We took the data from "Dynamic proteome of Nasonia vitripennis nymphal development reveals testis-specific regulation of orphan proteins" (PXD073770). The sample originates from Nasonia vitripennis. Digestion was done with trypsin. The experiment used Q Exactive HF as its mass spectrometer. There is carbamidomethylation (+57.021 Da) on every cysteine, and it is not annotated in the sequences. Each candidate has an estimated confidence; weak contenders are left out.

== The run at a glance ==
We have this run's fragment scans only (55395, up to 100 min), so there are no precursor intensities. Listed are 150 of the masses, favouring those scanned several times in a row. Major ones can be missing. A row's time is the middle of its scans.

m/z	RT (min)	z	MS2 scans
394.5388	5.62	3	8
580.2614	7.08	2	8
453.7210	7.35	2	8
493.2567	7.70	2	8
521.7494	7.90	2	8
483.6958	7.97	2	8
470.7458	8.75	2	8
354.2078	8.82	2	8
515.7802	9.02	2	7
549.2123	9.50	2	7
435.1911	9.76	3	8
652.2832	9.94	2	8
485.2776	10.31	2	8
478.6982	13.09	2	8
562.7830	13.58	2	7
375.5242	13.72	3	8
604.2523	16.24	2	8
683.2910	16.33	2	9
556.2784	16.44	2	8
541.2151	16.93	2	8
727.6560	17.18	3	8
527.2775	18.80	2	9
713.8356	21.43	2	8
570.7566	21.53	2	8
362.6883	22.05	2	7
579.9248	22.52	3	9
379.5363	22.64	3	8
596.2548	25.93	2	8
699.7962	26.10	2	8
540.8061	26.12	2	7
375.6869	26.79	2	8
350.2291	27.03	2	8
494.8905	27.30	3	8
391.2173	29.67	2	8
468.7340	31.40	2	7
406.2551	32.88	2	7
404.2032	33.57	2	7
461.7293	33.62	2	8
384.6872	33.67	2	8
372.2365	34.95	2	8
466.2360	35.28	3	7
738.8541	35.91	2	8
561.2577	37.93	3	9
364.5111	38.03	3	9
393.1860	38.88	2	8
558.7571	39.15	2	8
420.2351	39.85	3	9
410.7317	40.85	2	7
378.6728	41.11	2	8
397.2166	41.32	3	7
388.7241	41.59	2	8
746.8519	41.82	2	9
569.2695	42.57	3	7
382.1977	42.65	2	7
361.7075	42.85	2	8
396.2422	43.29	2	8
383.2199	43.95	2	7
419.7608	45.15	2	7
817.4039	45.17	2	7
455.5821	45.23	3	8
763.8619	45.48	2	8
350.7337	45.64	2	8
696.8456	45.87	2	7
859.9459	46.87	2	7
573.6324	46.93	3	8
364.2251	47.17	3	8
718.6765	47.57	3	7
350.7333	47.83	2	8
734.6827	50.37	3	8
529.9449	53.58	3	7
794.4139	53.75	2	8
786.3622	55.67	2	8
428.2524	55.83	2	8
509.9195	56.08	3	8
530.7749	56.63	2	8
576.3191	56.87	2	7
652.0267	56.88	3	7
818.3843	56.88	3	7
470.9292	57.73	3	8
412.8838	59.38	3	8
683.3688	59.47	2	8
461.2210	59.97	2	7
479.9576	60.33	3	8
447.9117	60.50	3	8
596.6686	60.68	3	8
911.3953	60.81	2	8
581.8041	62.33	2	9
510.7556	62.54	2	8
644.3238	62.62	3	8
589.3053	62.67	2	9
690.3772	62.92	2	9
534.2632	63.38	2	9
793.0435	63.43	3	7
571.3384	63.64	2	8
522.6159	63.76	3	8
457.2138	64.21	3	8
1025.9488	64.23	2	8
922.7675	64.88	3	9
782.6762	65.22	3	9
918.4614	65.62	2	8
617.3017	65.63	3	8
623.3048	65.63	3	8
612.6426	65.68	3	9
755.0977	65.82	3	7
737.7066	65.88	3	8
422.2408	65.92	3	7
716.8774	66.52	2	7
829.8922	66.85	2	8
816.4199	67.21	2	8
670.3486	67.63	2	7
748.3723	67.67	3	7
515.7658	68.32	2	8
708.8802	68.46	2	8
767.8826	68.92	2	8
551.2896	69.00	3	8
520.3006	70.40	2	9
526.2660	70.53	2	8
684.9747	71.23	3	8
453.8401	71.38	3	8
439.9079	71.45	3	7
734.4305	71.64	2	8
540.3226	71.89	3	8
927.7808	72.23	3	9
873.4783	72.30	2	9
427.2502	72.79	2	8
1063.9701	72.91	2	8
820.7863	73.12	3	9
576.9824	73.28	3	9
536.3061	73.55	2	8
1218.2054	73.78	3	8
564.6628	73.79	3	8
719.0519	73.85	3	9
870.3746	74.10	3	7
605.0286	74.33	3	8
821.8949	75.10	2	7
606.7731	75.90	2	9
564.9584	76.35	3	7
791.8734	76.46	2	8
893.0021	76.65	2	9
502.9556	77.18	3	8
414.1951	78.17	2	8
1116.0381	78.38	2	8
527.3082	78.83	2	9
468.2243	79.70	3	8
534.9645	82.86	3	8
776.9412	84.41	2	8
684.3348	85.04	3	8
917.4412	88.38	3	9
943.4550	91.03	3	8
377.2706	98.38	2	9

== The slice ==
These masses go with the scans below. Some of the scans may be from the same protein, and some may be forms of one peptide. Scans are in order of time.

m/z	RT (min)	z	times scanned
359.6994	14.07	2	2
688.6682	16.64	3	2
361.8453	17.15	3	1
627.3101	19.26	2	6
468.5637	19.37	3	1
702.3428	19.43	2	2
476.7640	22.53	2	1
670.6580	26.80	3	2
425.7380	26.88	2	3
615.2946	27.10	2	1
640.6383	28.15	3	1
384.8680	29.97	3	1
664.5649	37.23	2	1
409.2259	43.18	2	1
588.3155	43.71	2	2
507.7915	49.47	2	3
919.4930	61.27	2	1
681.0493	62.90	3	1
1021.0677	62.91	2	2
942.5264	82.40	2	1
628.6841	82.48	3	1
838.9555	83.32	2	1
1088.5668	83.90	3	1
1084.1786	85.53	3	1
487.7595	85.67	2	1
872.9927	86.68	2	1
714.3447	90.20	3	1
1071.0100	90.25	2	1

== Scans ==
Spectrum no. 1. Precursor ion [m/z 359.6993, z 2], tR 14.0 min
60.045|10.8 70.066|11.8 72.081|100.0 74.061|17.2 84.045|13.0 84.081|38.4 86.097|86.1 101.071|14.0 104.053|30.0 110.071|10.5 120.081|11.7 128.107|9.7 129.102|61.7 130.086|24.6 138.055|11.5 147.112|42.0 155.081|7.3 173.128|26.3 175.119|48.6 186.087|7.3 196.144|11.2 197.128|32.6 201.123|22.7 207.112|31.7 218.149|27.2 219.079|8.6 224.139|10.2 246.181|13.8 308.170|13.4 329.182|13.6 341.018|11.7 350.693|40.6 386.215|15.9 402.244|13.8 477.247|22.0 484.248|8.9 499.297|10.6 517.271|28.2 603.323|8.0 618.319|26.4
Proposed peptides: not identified

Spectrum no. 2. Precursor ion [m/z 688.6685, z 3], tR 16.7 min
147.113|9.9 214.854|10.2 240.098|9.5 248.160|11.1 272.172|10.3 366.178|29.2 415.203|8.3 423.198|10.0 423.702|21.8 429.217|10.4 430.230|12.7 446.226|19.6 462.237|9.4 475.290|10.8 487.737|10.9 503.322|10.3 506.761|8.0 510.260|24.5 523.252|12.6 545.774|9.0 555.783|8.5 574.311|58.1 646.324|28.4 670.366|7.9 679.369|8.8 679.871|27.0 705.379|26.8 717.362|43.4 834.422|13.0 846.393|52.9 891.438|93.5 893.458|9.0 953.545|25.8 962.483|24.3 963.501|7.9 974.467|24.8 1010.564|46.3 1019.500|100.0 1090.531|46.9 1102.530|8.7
Proposed peptides: {"KQM(ox)LEAEQAGAGESDEVKK": "99%"}
Peak identities: 147.113 y1 +K, 503.322 y4 +EVK, 705.379 y6 +SD, 834.422 y7 +E, 891.438 y8 +G, 446.226 y8(2+), 962.483 y9 +A, 1019.500 y10 +G, 510.260 y10(2+), 1090.531 y11 +A, 545.774 y11(2+), 646.324 b5, 717.362 b6 +A, 846.393 b7 +E, 423.702 b7(2+), 974.467 b8 +Q, 487.737 b8(2+), 523.252 b9(2+) +A, 1102.530 b10 +G

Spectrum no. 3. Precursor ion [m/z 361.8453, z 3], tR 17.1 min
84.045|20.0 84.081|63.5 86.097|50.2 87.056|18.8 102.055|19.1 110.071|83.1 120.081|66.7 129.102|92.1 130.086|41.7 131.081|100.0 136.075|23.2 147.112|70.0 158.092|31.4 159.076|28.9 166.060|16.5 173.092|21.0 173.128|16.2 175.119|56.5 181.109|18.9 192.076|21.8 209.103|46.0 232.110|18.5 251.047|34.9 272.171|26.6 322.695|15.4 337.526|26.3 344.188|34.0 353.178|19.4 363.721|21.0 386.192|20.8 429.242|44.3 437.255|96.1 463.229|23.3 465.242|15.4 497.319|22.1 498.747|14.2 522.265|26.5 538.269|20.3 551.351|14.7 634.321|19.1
Proposed peptides: {"SAGPHFNPEK": "99%"}
Peak identities: 147.112 y1 +K, 634.321 y5, 386.192 y6(2+) +H, 463.229 y8(2+) +GP, 498.747 y9(2+) +A, 159.076 b2 +SA, 129.102 y1-H2O, 130.086 y1-NH3, 131.081 a2, 84.045 immonium E-H2O, 84.081 immonium K-NH3, 87.056 immonium N, 102.055 immonium E, 110.071 immonium H, 120.081 immonium F

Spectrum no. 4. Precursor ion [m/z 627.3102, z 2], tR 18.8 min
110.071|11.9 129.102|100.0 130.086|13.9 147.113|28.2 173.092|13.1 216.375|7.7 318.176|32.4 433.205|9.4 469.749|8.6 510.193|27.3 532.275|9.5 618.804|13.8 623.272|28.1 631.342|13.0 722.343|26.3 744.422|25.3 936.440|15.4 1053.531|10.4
Proposed peptides: unassigned

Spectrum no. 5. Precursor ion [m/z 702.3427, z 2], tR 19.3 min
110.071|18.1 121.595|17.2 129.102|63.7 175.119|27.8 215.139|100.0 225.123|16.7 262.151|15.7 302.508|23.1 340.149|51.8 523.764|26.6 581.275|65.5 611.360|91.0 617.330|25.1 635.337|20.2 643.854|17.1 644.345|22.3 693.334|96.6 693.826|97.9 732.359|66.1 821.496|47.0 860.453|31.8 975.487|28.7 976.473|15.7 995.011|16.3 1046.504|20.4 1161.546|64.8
Proposed peptides: {"EIDADKDNQLSR": "99%"}
Peak identities: 175.119 y1 +R, 262.151 y2 +S, 617.330 y5 +NQL, 732.359 y6 +D, 860.453 y7 +K, 975.487 y8 +D, 1046.504 y9 +A, 523.764 y9(2+), 1161.546 y10 +D, 581.275 y10(2+), 225.123 b2-H2O, 340.149 b3-H2O, 215.139 a2, 693.334 p-H2O(2+), 693.826 p-NH3(2+)

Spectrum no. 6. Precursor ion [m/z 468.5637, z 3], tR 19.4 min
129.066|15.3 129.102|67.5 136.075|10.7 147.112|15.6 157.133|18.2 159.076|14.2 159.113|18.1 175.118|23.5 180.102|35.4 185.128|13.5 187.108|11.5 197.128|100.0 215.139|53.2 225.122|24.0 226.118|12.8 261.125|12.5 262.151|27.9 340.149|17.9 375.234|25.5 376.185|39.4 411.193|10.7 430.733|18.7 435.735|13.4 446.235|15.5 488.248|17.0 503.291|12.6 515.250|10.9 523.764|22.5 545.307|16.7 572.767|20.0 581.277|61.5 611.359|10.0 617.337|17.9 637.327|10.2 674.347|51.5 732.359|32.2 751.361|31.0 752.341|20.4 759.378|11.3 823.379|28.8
The same neutral mass as scan 5, at another charge and at about the same time. Shared peaks include that scan's y1, y2, y5, y6, y9(2+) and y10(2+).
Proposed peptides: {"EIDADKDNQLSR": "99%"}
Peak identities: 175.118 y1 +R, 262.151 y2 +S, 375.234 y3 +L, 503.291 y4 +Q, 617.337 y5 +N, 732.359 y6 +D, 430.733 y7(2+) +K, 488.248 y8(2+) +D, 523.764 y9(2+) +A, 581.277 y10(2+) +D, 515.250 y9-NH3(2+), 572.767 y10-NH3(2+), 225.122 b2-H2O, 340.149 b3-H2O, 411.193 b4-H2O, 215.139 a2

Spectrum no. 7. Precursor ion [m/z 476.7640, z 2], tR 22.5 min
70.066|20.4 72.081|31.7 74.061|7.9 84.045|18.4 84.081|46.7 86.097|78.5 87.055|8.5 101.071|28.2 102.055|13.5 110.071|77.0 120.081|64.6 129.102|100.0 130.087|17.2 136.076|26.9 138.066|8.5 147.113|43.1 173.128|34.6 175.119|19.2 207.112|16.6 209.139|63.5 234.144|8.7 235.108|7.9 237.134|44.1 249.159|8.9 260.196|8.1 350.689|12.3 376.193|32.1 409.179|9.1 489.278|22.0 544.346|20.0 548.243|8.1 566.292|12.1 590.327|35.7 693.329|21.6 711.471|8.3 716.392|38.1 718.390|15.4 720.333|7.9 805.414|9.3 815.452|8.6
Proposed peptides: {"HVGDLGNIK": "99%"}
Peak identities: 147.113 y1 +K, 260.196 y2 +I, 544.346 y5 +LGN, 716.392 y7 +GD, 237.134 b2 +HV, 409.179 b4 +GD, 693.329 b7 +LGN, 129.102 y1-H2O, 130.087 y1-NH3, 209.139 a2, 72.081 immonium V, 84.081 immonium K-NH3, 86.097 immonium L/I, 87.055 immonium N, 110.071 immonium H

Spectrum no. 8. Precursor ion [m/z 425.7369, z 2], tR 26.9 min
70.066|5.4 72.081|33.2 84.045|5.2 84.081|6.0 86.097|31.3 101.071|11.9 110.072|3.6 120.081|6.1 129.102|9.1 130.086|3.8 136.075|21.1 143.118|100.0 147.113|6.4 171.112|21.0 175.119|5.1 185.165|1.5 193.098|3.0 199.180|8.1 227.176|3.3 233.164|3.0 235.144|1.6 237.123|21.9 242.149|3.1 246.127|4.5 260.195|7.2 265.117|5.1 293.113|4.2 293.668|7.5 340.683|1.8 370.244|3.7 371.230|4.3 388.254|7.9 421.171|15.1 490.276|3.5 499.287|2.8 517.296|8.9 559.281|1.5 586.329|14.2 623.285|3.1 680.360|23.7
Proposed peptides: {"AVYEQLK": "99%"}
Peak identities: 147.113 y1 +K, 260.195 y2 +L, 388.254 y3 +Q, 517.296 y4 +E, 680.360 y5 +Y, 340.683 y5(2+), 171.112 b2 +AV, 129.102 y1-H2O, 130.086 y1-NH3, 370.244 y3-H2O, 371.230 y3-NH3, 499.287 y4-H2O, 143.118 a2, 242.149 int QL, 265.117 int YE-CO, 293.113 int YE, 421.171 int YEQ, 72.081 immonium V, 84.045 immonium E-H2O, 84.081 immonium K-NH3, 86.097 immonium L/I, 101.071 immonium Q, 136.075 immonium Y

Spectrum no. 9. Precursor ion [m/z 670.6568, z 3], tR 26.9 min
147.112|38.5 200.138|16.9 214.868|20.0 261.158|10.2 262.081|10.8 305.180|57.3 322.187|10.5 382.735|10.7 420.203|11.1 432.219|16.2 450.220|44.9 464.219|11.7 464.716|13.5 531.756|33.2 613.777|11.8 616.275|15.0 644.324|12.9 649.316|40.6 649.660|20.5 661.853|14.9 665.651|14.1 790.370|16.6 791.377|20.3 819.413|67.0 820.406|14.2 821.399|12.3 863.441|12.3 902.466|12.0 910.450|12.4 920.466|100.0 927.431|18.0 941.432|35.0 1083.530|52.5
Proposed peptides: {"KGDQLTM(ox)HYTGTLQDGTK": "98%"}
Peak identities: 147.112 y1 +K, 305.180 y3 +GT, 420.203 y4 +D, 819.413 y8, 920.466 y9 +T, 1083.530 y10 +Y, 791.377 y14(2+), 941.432 y17(2+) +GDQ, 790.370 b7, 927.431 b8 +H, 464.219 b8(2+), 644.324 y6-NH3, 616.275 b11-NH3(2+), 464.716 b8(2+) iso1

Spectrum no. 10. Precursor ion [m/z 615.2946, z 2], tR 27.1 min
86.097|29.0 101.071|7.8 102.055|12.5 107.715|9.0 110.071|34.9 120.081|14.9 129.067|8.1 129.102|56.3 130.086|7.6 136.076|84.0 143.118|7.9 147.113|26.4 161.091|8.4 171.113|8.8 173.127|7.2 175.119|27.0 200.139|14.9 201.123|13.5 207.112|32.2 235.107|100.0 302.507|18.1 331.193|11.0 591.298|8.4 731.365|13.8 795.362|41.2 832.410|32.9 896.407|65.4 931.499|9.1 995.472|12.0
Proposed peptides: {"YAVTGM(ox)TESVR": "99%"}
Peak identities: 175.119 y1 +R, 591.298 y5, 795.362 y7 +GM(ox), 896.407 y8 +T, 995.472 y9 +V, 235.107 b2 +YA, 731.365 y7-CH4SO, 832.410 y8-CH4SO, 207.112 a2, 143.118 int AV-CO, 171.113 int AV, 173.127 int VT-CO, 201.123 int VT, 102.055 immonium E, 136.076 immonium Y

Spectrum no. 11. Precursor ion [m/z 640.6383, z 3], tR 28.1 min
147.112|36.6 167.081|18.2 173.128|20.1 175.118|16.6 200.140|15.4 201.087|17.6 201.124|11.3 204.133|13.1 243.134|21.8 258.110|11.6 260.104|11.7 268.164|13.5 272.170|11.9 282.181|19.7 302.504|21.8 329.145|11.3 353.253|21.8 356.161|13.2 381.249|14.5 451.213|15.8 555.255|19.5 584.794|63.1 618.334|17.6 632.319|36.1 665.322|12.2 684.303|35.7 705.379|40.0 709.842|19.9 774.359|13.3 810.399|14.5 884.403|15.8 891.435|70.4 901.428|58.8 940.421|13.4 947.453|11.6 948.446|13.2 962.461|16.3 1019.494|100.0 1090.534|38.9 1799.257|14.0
Relative to scan 2, this peptide measures about 144.09 Da lighter. Recurring here: that scan's y1, y6, y8, y10 and y11.
Proposed peptides: {"QMLEAEQAGAGESDEVKK": "99%"}
Peak identities: 147.112 y1 +K, 618.334 y5, 705.379 y6 +S, 891.435 y8 +GE, 962.461 y9 +A, 1019.494 y10 +G, 1090.534 y11 +A, 709.842 y14(2+) +AEQ, 774.359 y15(2+) +E, 260.104 b2 +QM, 665.322 y13-H2O(2+), 356.161 b3-NH3, 555.255 b5-H2O, 684.303 b6-H2O, 940.421 b9-H2O, 201.087 int EA, 243.134 int LE, 329.145 int AEQ

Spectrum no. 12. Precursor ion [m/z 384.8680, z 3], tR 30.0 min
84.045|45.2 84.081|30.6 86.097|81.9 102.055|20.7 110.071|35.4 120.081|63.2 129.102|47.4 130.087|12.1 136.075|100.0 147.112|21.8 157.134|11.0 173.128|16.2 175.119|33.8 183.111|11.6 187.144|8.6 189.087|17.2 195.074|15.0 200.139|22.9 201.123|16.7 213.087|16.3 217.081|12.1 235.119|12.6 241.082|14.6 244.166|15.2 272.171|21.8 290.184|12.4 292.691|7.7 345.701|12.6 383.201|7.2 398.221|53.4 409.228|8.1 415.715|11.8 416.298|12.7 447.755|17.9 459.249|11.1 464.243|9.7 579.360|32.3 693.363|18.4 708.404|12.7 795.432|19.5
Proposed peptides: {"EEVSEYLRK": "99%"}
Peak identities: 147.112 y1 +K, 416.298 y3 +LR, 579.360 y4 +Y, 290.184 y4(2+), 708.404 y5 +E, 795.432 y6 +S, 398.221 y6(2+), 447.755 y7(2+) +V, 129.102 y1-H2O, 130.087 y1-NH3, 200.139 y3-NH3(2+), 345.701 y5-H2O(2+), 241.082 b2-H2O, 102.055 a1, 189.087 int SE-CO, 217.081 int SE, 84.045 immonium E-H2O, 84.081 immonium K-NH3, 86.097 immonium L/I, 136.075 immonium Y

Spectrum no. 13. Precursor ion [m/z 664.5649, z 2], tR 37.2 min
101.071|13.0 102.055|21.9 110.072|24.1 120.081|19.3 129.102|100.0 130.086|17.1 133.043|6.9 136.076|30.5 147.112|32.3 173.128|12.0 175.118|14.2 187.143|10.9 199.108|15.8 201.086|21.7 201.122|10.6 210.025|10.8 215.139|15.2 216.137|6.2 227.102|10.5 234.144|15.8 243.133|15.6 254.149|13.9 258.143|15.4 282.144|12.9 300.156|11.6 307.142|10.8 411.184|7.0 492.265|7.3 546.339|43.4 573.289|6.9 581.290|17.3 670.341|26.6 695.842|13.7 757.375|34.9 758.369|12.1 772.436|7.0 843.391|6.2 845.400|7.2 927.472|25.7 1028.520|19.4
Proposed peptides: unknown

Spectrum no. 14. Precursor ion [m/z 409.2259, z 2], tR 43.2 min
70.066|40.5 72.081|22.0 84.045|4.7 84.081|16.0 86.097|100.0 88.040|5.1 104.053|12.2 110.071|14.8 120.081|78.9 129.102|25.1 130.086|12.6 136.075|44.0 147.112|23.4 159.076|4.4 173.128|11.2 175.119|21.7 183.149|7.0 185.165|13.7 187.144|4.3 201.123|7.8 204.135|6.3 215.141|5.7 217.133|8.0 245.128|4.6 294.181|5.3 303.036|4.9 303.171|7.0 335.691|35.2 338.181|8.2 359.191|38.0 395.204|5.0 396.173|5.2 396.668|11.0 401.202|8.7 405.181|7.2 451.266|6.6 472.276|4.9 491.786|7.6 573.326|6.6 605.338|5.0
Proposed peptides: {"FPTIPDK": "99%"}
Peak identities: 147.112 y1 +K, 359.191 y3 +PD, 472.276 y4 +I, 573.326 y5 +T, 335.691 y6(2+) +P, 245.128 b2 +FP, 129.102 y1-H2O, 130.086 y1-NH3, 217.133 a2, 70.066 immonium P, 84.081 immonium K-NH3, 86.097 immonium L/I, 88.040 immonium D, 120.081 immonium F

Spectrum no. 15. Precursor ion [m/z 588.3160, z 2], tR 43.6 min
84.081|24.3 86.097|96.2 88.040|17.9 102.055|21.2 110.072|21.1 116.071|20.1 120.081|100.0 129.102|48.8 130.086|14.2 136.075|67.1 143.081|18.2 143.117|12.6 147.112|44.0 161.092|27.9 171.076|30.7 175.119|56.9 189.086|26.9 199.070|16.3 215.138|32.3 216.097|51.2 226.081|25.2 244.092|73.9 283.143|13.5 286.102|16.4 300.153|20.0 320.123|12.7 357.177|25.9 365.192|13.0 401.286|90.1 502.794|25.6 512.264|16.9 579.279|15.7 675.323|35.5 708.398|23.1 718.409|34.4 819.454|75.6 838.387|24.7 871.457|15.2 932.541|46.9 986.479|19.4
Proposed peptides: {"NELTSLNSGIK": "90%"}
Peak identities: 147.112 y1 +K, 718.409 y7, 819.454 y8 +T, 932.541 y9 +L, 244.092 b2 +NE, 357.177 b3 +L, 129.102 y1-H2O, 130.086 y1-NH3, 226.081 b2-H2O, 216.097 a2, 84.081 immonium K-NH3, 86.097 immonium L/I, 102.055 immonium E

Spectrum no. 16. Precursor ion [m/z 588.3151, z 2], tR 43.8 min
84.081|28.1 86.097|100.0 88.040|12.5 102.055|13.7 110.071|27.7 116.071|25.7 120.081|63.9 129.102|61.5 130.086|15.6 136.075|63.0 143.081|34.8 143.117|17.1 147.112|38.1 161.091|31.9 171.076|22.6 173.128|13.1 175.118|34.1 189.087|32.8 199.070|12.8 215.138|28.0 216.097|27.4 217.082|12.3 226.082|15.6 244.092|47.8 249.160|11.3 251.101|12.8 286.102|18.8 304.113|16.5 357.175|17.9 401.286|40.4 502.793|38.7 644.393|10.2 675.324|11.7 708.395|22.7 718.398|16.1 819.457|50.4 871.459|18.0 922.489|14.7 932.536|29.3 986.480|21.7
The same precursor as scan 15 and at about the same time. The peaks in common include that scan's b2, b3, y1, y8 and y9.
Proposed peptides: {"NELTSLNSGIK": "90%"}
Peak identities: 147.112 y1 +K, 819.457 y8, 932.536 y9 +L, 244.092 b2 +NE, 357.175 b3 +L, 129.102 y1-H2O, 130.086 y1-NH3, 226.082 b2-H2O, 216.097 a2, 84.081 immonium K-NH3, 86.097 immonium L/I, 102.055 immonium E
Apparently also in the isolation window: STDYSLM(ox)ITK (2+), giving 189.087 b2, 304.113 b3, 708.395 y6, 871.459 y7, 986.480 y8

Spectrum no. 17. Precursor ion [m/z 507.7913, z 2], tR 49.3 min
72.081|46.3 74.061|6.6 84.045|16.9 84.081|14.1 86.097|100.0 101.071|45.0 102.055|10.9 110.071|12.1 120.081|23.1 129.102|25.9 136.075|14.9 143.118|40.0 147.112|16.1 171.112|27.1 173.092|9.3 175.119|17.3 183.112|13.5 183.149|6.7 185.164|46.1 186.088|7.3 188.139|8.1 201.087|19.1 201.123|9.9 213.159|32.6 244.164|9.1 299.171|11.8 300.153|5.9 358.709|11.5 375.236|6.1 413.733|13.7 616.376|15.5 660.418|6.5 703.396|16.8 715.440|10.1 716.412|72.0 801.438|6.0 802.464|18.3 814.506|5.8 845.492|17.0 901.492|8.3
Proposed peptides: {"IGQPIMSIR": "99%"}
Peak identities: 175.119 y1 +R, 375.236 y3 +SI, 716.412 y6 +PIM, 358.709 y6(2+), 901.492 y8 +GQ, 171.112 b2 +IG, 299.171 b3 +Q, 413.733 y7-H2O(2+), 143.118 a2, 84.045 immonium Q-NH3, 86.097 immonium L/I, 101.071 immonium Q

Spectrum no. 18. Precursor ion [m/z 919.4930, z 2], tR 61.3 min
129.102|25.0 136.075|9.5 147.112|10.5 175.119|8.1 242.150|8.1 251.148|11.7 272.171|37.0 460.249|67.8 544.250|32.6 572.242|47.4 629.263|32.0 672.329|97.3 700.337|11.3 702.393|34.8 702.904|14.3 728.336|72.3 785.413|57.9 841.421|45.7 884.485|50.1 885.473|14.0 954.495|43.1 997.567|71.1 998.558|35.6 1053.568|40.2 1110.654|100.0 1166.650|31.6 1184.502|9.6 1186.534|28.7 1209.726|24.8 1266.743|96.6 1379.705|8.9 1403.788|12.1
Proposed peptides: {"YAAEHGVILVIPDTSPR": "99%"}
Peak identities: 175.119 y1 +R, 272.171 y2 +P, 460.249 y4 +TS, 672.329 y6 +PD, 785.413 y7 +I, 884.485 y8 +V, 997.567 y9 +L, 1110.654 y10 +I, 1209.726 y11 +V, 1266.743 y12 +G, 1403.788 y13 +H, 702.393 y13(2+), 572.242 b5, 629.263 b6 +G, 728.336 b7 +V, 841.421 b8 +I, 954.495 b9 +L, 1053.568 b10 +V, 1166.650 b11 +I, 544.250 a5, 700.337 a7, 136.075 immonium Y

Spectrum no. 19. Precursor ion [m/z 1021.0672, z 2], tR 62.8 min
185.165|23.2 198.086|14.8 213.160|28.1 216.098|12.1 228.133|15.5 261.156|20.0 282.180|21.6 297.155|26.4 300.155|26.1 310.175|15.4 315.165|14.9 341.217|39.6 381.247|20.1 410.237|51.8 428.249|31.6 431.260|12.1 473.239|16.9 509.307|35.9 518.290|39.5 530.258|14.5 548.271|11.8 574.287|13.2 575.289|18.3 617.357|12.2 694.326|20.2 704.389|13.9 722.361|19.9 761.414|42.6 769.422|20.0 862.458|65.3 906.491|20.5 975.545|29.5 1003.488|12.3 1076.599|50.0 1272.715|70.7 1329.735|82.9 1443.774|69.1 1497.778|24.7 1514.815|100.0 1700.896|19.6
Proposed peptides: {"IVQSVANGPVTITGSVSGLNK": "99%"}
Peak identities: 261.156 y2 +NK, 431.260 y4 +GL, 518.290 y5 +S, 617.357 y6 +V, 704.389 y7 +S, 761.414 y8 +G, 862.458 y9 +T, 975.545 y10 +I, 1076.599 y11 +T, 1272.715 y13 +PV, 1329.735 y14 +G, 1443.774 y15 +N, 1514.815 y16 +A, 1700.896 y18 +SV, 213.160 b2 +IV, 341.217 b3 +Q, 428.249 b4 +S, 769.422 b8, 1497.778 y16-NH3, 410.237 b4-H2O, 509.307 b5-H2O, 185.165 a2, 198.086 int QS-H2O, 216.098 int QS, 228.133 int VQ, 297.155 int VQS-H2O, 315.165 int VQS

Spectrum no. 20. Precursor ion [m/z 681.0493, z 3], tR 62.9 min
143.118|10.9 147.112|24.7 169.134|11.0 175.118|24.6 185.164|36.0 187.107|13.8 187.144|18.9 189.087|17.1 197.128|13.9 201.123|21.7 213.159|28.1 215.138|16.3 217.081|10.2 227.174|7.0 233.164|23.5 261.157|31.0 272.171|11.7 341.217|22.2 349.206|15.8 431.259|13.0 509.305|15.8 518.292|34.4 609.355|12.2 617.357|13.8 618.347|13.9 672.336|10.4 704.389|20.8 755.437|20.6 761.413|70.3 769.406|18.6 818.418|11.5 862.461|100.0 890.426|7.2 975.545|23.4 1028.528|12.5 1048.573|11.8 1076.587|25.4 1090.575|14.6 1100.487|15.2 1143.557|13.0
The same neutral mass as scan 19, at another charge and at about the same time. Recurring here: that scan's y4, y5, y6, y7, y8, y9, y10 and y11.
Proposed peptides: {"IVQSVANGPVTITGSVSGLNK": "99%"}
Peak identities: 147.112 y1 +K, 261.157 y2 +N, 431.259 y4 +GL, 518.292 y5 +S, 617.357 y6 +V, 704.389 y7 +S, 761.413 y8 +G, 862.461 y9 +T, 975.545 y10 +I, 1076.587 y11 +T, 213.159 b2 +IV, 341.217 b3 +Q, 769.406 b8, 509.305 b5-H2O, 1048.573 b11-H2O, 185.164 a2, 169.134 int PV-CO, 187.107 int SV, 187.144 int TI-CO, 197.128 int PV, 201.123 int VT, 215.138 int TI

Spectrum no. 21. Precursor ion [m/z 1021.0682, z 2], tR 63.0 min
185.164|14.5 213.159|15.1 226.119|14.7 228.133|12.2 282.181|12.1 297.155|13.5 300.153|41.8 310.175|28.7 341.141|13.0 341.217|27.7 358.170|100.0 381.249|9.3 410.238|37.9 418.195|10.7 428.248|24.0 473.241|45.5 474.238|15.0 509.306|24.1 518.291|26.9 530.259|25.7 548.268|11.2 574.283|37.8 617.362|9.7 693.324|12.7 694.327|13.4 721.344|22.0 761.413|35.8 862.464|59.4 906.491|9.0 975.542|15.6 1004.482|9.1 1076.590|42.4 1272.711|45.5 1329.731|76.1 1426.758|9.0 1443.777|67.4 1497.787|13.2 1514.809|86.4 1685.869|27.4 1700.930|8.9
Same precursor as scan 19 and at about the same time. Recurring here: scan 19's y8, y9, y10, y11, y13, y14, y15 and y16.
Proposed peptides: {"IVQSVANGPVTITGSVSGLNK": "99%"}
Peak identities: 518.291 y5, 617.362 y6 +V, 761.413 y8 +GS, 862.464 y9 +T, 975.542 y10 +I, 1076.590 y11 +T, 1272.711 y13 +PV, 1329.731 y14 +G, 1443.777 y15 +N, 1514.809 y16 +A, 213.159 b2 +IV, 341.217 b3 +Q, 428.248 b4 +S, 1426.758 y15-NH3, 1497.787 y16-NH3, 410.238 b4-H2O, 509.306 b5-H2O, 185.164 a2, 228.133 int VQ

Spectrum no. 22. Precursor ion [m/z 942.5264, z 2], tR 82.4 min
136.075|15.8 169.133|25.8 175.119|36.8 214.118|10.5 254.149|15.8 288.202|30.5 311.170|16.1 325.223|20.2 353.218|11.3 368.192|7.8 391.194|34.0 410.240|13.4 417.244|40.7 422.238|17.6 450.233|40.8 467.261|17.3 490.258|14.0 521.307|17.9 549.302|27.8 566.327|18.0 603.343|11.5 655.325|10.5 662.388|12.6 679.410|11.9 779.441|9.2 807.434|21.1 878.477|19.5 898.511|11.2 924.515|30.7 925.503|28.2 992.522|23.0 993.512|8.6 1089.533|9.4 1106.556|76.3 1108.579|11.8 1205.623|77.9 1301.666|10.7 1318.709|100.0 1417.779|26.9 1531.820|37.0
Proposed peptides: {"VGPVNVLVNNAGFLVSER": "90%"}
Peak identities: 175.119 y1 +R, 391.194 y3 +SE, 490.258 y4 +V, 603.343 y5 +L, 807.434 y7 +GF, 878.477 y8 +A, 992.522 y9 +N, 1106.556 y10 +N, 1205.623 y11 +V, 1318.709 y12 +L, 1417.779 y13 +V, 1531.820 y14 +N, 254.149 b3 +VGP, 353.218 b4 +V, 467.261 b5 +N, 566.327 b6 +V, 679.410 b7 +L, 1089.533 y10-NH3, 450.233 b5-NH3, 549.302 b6-NH3, 662.388 b7-NH3, 325.223 a4, 214.118 int VN, 311.170 int PVN, 368.192 int GPVN, 410.240 int PVNV

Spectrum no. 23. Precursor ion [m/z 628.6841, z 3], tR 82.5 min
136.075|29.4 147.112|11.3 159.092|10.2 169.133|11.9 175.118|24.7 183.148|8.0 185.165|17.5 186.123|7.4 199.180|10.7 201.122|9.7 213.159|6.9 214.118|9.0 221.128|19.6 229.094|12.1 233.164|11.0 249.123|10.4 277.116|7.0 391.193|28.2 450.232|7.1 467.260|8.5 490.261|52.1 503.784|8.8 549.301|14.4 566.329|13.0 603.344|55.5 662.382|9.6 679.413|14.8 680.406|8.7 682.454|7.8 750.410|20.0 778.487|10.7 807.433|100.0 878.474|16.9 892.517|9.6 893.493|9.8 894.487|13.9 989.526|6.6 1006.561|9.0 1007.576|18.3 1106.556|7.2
The same neutral mass as scan 22, at another charge and at about the same time. The peaks in common include scan 22's b7, y1, y3, y4, y5, y7, y8 and y10.
Proposed peptides: {"VGPVNVLVNNAGFLVSER": "99%"}
Peak identities: 175.118 y1 +R, 391.193 y3 +SE, 490.261 y4 +V, 603.344 y5 +L, 750.410 y6 +F, 807.433 y7 +G, 878.474 y8 +A, 1106.556 y10 +NN, 467.260 b5, 566.329 b6 +V, 679.413 b7 +L, 778.487 b8 +V, 892.517 b9 +N, 1006.561 b10 +N, 450.232 b5-NH3, 549.301 b6-NH3, 662.382 b7-NH3, 185.165 int VL-CO, 186.123 int VN-CO, 213.159 int VL, 214.118 int VN, 229.094 int NN

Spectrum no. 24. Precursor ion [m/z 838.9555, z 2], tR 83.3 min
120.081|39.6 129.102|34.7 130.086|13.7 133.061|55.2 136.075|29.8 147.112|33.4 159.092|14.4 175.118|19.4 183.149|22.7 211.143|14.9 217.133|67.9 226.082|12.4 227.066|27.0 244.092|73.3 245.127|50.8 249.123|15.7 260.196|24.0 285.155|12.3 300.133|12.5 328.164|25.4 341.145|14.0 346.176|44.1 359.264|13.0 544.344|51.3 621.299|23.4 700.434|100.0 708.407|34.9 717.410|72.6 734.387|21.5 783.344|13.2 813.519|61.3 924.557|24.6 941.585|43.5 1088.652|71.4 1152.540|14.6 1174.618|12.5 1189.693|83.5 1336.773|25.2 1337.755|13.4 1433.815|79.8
Proposed peptides: {"DQPFTFQLGVGQVIK": "99%"}
Peak identities: 147.112 y1 +K, 260.196 y2 +I, 359.264 y3 +V, 544.344 y5 +GQ, 700.434 y7 +GV, 813.519 y8 +L, 941.585 y9 +Q, 1088.652 y10 +F, 1189.693 y11 +T, 1336.773 y12 +F, 1433.815 y13 +P, 717.410 y13(2+), 244.092 b2 +DQ, 341.145 b3 +P, 129.102 y1-H2O, 130.086 y1-NH3, 924.557 y9-NH3, 708.407 y13-H2O(2+), 226.082 b2-H2O, 227.066 b2-NH3, 217.133 int PF-CO, 245.127 int PF, 249.123 int FT, 285.155 int VGQ, 328.164 int PFT-H2O, 346.176 int PFT, 621.299 int PFTFQ, 734.387 int PFTFQL, 120.081 immonium F

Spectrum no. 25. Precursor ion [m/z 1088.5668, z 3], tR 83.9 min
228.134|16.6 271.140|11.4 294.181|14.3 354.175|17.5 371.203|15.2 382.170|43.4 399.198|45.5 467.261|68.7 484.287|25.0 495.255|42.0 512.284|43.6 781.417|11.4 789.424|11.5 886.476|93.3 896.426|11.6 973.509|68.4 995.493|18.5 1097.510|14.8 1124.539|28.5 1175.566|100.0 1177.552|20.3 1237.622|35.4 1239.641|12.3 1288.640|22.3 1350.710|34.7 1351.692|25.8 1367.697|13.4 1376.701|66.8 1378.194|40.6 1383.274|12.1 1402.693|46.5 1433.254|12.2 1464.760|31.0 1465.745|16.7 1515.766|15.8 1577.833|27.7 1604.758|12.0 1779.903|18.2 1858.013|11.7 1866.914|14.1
Proposed peptides: {"GAGNVIPGGATLHFDVELINISDSPPNANVFK": "90%"}
Peak identities: 294.181 y2 +FK, 789.424 y7, 886.476 y8 +P, 973.509 y9 +S, 1175.566 y11 +SD, 1288.640 y12 +I, 1402.693 y13 +N, 1515.766 y14 +I, 1376.701 y26(2+), 399.198 b5, 512.284 b6 +I, 1367.697 y26-H2O(2+), 382.170 b5-NH3, 495.255 b6-NH3, 371.203 a5, 484.287 a6, 228.134 int IN, 271.140 int GNV

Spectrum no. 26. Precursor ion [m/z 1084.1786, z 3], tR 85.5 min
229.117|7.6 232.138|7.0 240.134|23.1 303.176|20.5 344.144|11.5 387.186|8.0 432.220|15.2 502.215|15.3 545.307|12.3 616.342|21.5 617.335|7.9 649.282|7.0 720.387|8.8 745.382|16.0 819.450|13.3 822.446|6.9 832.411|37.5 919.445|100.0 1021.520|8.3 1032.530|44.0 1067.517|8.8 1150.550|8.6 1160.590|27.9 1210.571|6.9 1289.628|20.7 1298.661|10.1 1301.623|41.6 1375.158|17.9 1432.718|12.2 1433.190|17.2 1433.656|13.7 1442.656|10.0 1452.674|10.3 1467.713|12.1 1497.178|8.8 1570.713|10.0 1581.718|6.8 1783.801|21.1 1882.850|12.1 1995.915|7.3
Proposed peptides: {"ASVEDFPLCVHLVSDEYEQLSSEALEAGR": "99%"}
Peak identities: 232.138 y2 +GR, 303.176 y3 +A, 432.220 y4 +E, 545.307 y5 +L, 616.342 y6 +A, 745.382 y7 +E, 832.411 y8 +S, 919.445 y9 +S, 1032.530 y10 +L, 1160.590 y11 +Q, 1289.628 y12 +E, 1452.674 y13 +Y, 1581.718 y14 +E, 1783.801 y16 +SD, 1882.850 y17 +V, 1995.915 y18 +L, 1301.623 y23(2+), 1375.158 y24(2+) +F, 1497.178 y26(2+) +ED, 387.186 b4, 502.215 b5 +D, 649.282 b6 +F, 1467.713 b13, 240.134 b3-H2O, 229.117 int VE, 344.144 int VED, 720.387 int PLCVHL

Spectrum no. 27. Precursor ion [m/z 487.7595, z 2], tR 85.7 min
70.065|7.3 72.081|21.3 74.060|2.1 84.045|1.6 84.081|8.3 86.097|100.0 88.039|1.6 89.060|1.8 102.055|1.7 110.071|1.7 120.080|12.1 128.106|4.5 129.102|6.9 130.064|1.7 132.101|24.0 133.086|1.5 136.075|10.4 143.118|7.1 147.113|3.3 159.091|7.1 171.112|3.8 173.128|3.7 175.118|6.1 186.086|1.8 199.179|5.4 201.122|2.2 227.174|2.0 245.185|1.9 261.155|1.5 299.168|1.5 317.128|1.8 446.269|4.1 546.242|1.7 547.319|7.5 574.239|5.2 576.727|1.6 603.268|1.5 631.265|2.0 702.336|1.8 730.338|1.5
Proposed peptides: {"WACGVVGIL": "85%"}
Peak identities: 132.101 y1 +L, 245.185 y2 +I, 574.239 b5, 730.338 b7 +VG, 227.174 y2-H2O, 702.336 a7, 143.118 int GI-CO, 171.112 int GI, 317.128 int CGV, 72.081 immonium V, 86.097 immonium L/I, 159.091 immonium W

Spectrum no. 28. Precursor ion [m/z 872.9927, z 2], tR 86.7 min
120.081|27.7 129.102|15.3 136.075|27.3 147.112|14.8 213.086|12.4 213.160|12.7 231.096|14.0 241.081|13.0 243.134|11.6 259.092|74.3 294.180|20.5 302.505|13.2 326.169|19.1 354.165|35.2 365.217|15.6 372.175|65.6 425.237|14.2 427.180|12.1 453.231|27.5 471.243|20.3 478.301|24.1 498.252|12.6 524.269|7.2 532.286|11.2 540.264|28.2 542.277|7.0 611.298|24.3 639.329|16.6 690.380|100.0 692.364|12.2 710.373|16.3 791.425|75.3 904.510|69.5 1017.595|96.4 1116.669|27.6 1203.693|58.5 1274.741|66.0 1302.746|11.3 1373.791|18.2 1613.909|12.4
Proposed peptides: {"EELVASVLLTPDLAFK": "99%"}
Peak identities: 147.112 y1 +K, 294.180 y2 +F, 365.217 y3 +A, 478.301 y4 +L, 690.380 y6 +PD, 791.425 y7 +T, 904.510 y8 +L, 1017.595 y9 +L, 1116.669 y10 +V, 1203.693 y11 +S, 1274.741 y12 +A, 1373.791 y13 +V, 259.092 b2 +EE, 372.175 b3 +L, 471.243 b4 +V, 542.277 b5 +A, 129.102 y1-H2O, 241.081 b2-H2O, 354.165 b3-H2O, 453.231 b4-H2O, 524.269 b5-H2O, 611.298 b6-H2O, 710.373 b7-H2O, 231.096 a2, 213.086 int PD, 213.160 int LV, 243.134 int EL, 326.169 int PDL, 120.081 immonium F

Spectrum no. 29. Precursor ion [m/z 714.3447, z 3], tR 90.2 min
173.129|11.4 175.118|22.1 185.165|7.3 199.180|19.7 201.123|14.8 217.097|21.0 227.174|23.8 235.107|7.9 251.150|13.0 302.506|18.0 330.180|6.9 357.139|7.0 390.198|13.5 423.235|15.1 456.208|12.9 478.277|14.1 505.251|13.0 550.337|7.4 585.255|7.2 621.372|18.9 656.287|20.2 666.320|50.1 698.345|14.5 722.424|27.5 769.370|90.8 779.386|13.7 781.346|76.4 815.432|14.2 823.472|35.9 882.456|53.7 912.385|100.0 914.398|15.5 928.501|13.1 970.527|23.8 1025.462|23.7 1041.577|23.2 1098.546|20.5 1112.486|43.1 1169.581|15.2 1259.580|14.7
Proposed peptides: {"LPSGDVEAIFSLMDNEFTR": "99%"}
Peak identities: 175.118 y1 +R, 423.235 y3 +FT, 666.320 y5 +NE, 781.346 y6 +D, 912.385 y7 +M, 1025.462 y8 +L, 1259.580 y10 +FS, 769.370 b8, 882.456 b9 +I, 1098.546 b11-H2O, 173.129 int SL-CO, 201.123 int SL, 217.097 int FS-H2O, 235.107 int FS, 357.139 int PSGD, 456.208 int PSGDV
Apparently also in the isolation window: IHINPGM(ox)FTAAFTTAVIYR (3+), giving 251.150 b2, 478.277 b4, 550.337 y4, 621.372 y5, 722.424 y6, 779.386 b7, 823.472 y7, 1041.577 y9, 1169.581 b11

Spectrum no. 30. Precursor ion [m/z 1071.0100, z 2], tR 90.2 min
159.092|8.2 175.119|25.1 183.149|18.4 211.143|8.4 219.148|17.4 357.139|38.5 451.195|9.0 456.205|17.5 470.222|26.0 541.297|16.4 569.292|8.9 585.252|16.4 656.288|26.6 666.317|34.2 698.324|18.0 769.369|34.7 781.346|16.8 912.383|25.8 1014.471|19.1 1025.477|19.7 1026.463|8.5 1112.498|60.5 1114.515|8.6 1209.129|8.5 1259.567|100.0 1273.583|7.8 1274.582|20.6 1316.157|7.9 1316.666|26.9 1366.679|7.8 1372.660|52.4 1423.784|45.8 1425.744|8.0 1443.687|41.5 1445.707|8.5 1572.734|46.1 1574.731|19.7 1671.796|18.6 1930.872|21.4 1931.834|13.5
Same neutral mass as scan 29, in a different charge state and at about the same time. Shared peaks include scan 29's b8, y1, y5, y6, y7, y8 and y10.
Proposed peptides: {"LPSGDVEAIFSLMDNEFTR": "99%"}
Peak identities: 175.119 y1 +R, 666.317 y5, 781.346 y6 +D, 912.383 y7 +M, 1025.477 y8 +L, 1112.498 y9 +S, 1259.567 y10 +F, 1372.660 y11 +I, 1443.687 y12 +A, 1572.734 y13 +E, 1671.796 y14 +V, 1930.872 y17 +SGD, 1014.471 y18(2+) +P, 211.143 b2 +LP, 470.222 b5 +SGD, 569.292 b6 +V, 698.324 b7 +E, 769.369 b8 +A, 183.149 a2, 541.297 a6, 357.139 int PSGD, 456.205 int PSGDV, 585.252 int PSGDVE

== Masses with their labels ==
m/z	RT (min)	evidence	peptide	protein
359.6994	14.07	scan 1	not assigned	-
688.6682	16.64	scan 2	KQM(ox)LEAEQAGAGESDEVKK	peptidylprolyl isomerase (A0A7M7G1D2)
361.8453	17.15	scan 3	SAGPHFNPEK	Superoxide dismutase [Cu-Zn] (A0A7M7IU96)
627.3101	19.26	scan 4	not assigned	-
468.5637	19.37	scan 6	EIDADKDNQLSR	peptidylprolyl isomerase (A0A7M7G1D2)
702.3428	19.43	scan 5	EIDADKDNQLSR	peptidylprolyl isomerase (A0A7M7G1D2)
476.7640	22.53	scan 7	HVGDLGNIK	Superoxide dismutase [Cu-Zn] (A0A7M7IU96)
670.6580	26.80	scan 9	KGDQLTM(ox)HYTGTLQDGTK	peptidylprolyl isomerase (A0A7M7G1D2)
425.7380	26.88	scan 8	AVYEQLK	Large ribosomal subunit protein uL16 (A0A7M7GGK3)
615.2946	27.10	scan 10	YAVTGM(ox)TESVR	Uncharacterized protein (A0A7M7GA16)
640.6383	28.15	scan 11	QMLEAEQAGAGESDEVKK	peptidylprolyl isomerase (A0A7M7G1D2)
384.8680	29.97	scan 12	EEVSEYLRK	peptidylprolyl isomerase (A0A7M7G1D2)
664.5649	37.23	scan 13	not assigned	-
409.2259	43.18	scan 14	FPTIPDK	S-formylglutathione hydrolase (A0A7M7Q0H1)
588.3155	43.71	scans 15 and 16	NELTSLNSGIK	Uncharacterized protein (A0A7M7GA16)
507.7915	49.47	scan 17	IGQPIMSIR	Large ribosomal subunit protein uL16 (A0A7M7GGK3)
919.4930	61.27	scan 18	YAAEHGVILVIPDTSPR	S-formylglutathione hydrolase (A0A7M7Q0H1)
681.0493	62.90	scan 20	IVQSVANGPVTITGSVSGLNK	Superoxide dismutase [Cu-Zn] (A0A7M7IU96)
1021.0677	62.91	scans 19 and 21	IVQSVANGPVTITGSVSGLNK	Superoxide dismutase [Cu-Zn] (A0A7M7IU96)
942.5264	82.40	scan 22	VGPVNVLVNNAGFLVSER	Uncharacterized protein (A0A7M7GA16)
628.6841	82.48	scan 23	VGPVNVLVNNAGFLVSER	Uncharacterized protein (A0A7M7GA16)
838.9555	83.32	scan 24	DQPFTFQLGVGQVIK	peptidylprolyl isomerase (A0A7M7G1D2)
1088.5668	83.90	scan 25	GAGNVIPGGATLHFDVELINISDSPPNANVFK	peptidylprolyl isomerase (A0A7M7G1D2)
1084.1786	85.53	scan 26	ASVEDFPLCVHLVSDEYEQLSSEALEAGR	Large ribosomal subunit protein uL16 (A0A7M7GGK3)
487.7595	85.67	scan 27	WACGVVGIL	Superoxide dismutase [Cu-Zn] (A0A7M7IU96)
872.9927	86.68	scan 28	EELVASVLLTPDLAFK	Superoxide dismutase [Cu-Zn] (A0A7M7IU96)
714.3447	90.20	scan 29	LPSGDVEAIFSLMDNEFTR	glucose-6-phosphate 1-epimerase (A0A7M7G1L2)
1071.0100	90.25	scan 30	LPSGDVEAIFSLMDNEFTR	glucose-6-phosphate 1-epimerase (A0A7M7G1L2)

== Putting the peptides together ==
- Scans 2, 5, 6, 9, 11, 12, 24 and 25: 7 peptides of peptidylprolyl isomerase (A0A7M7G1D2). These scans cover residues 42-59, 67-81 and 110-180 of its 217 residues.
- Scans 3, 7, 19, 20, 21, 27 and 28: 5 peptides of Superoxide dismutase [Cu-Zn] (100113681, A0A7M7IU96). These scans cover residues 18-33, 43-63, 83-92, 104-112 and 168-176 of its 176 residues.
- Scans 8, 17 and 26: 3 peptides of Large ribosomal subunit protein uL16 (100120189, A0A7M7GGK3). These scans cover residues 41-69, 131-139 and 179-185 of its 218 residues.
- Scans 10, 15, 16, 22 and 23: 3 peptides of Uncharacterized protein (A0A7M7GA16). These scans cover residues 114-131 and 197-218 of its 286 residues.
- Scans 14 and 18: 2 peptides of S-formylglutathione hydrolase (A0A7M7Q0H1). These scans cover residues 71-87 and 137-143 of its 285 residues.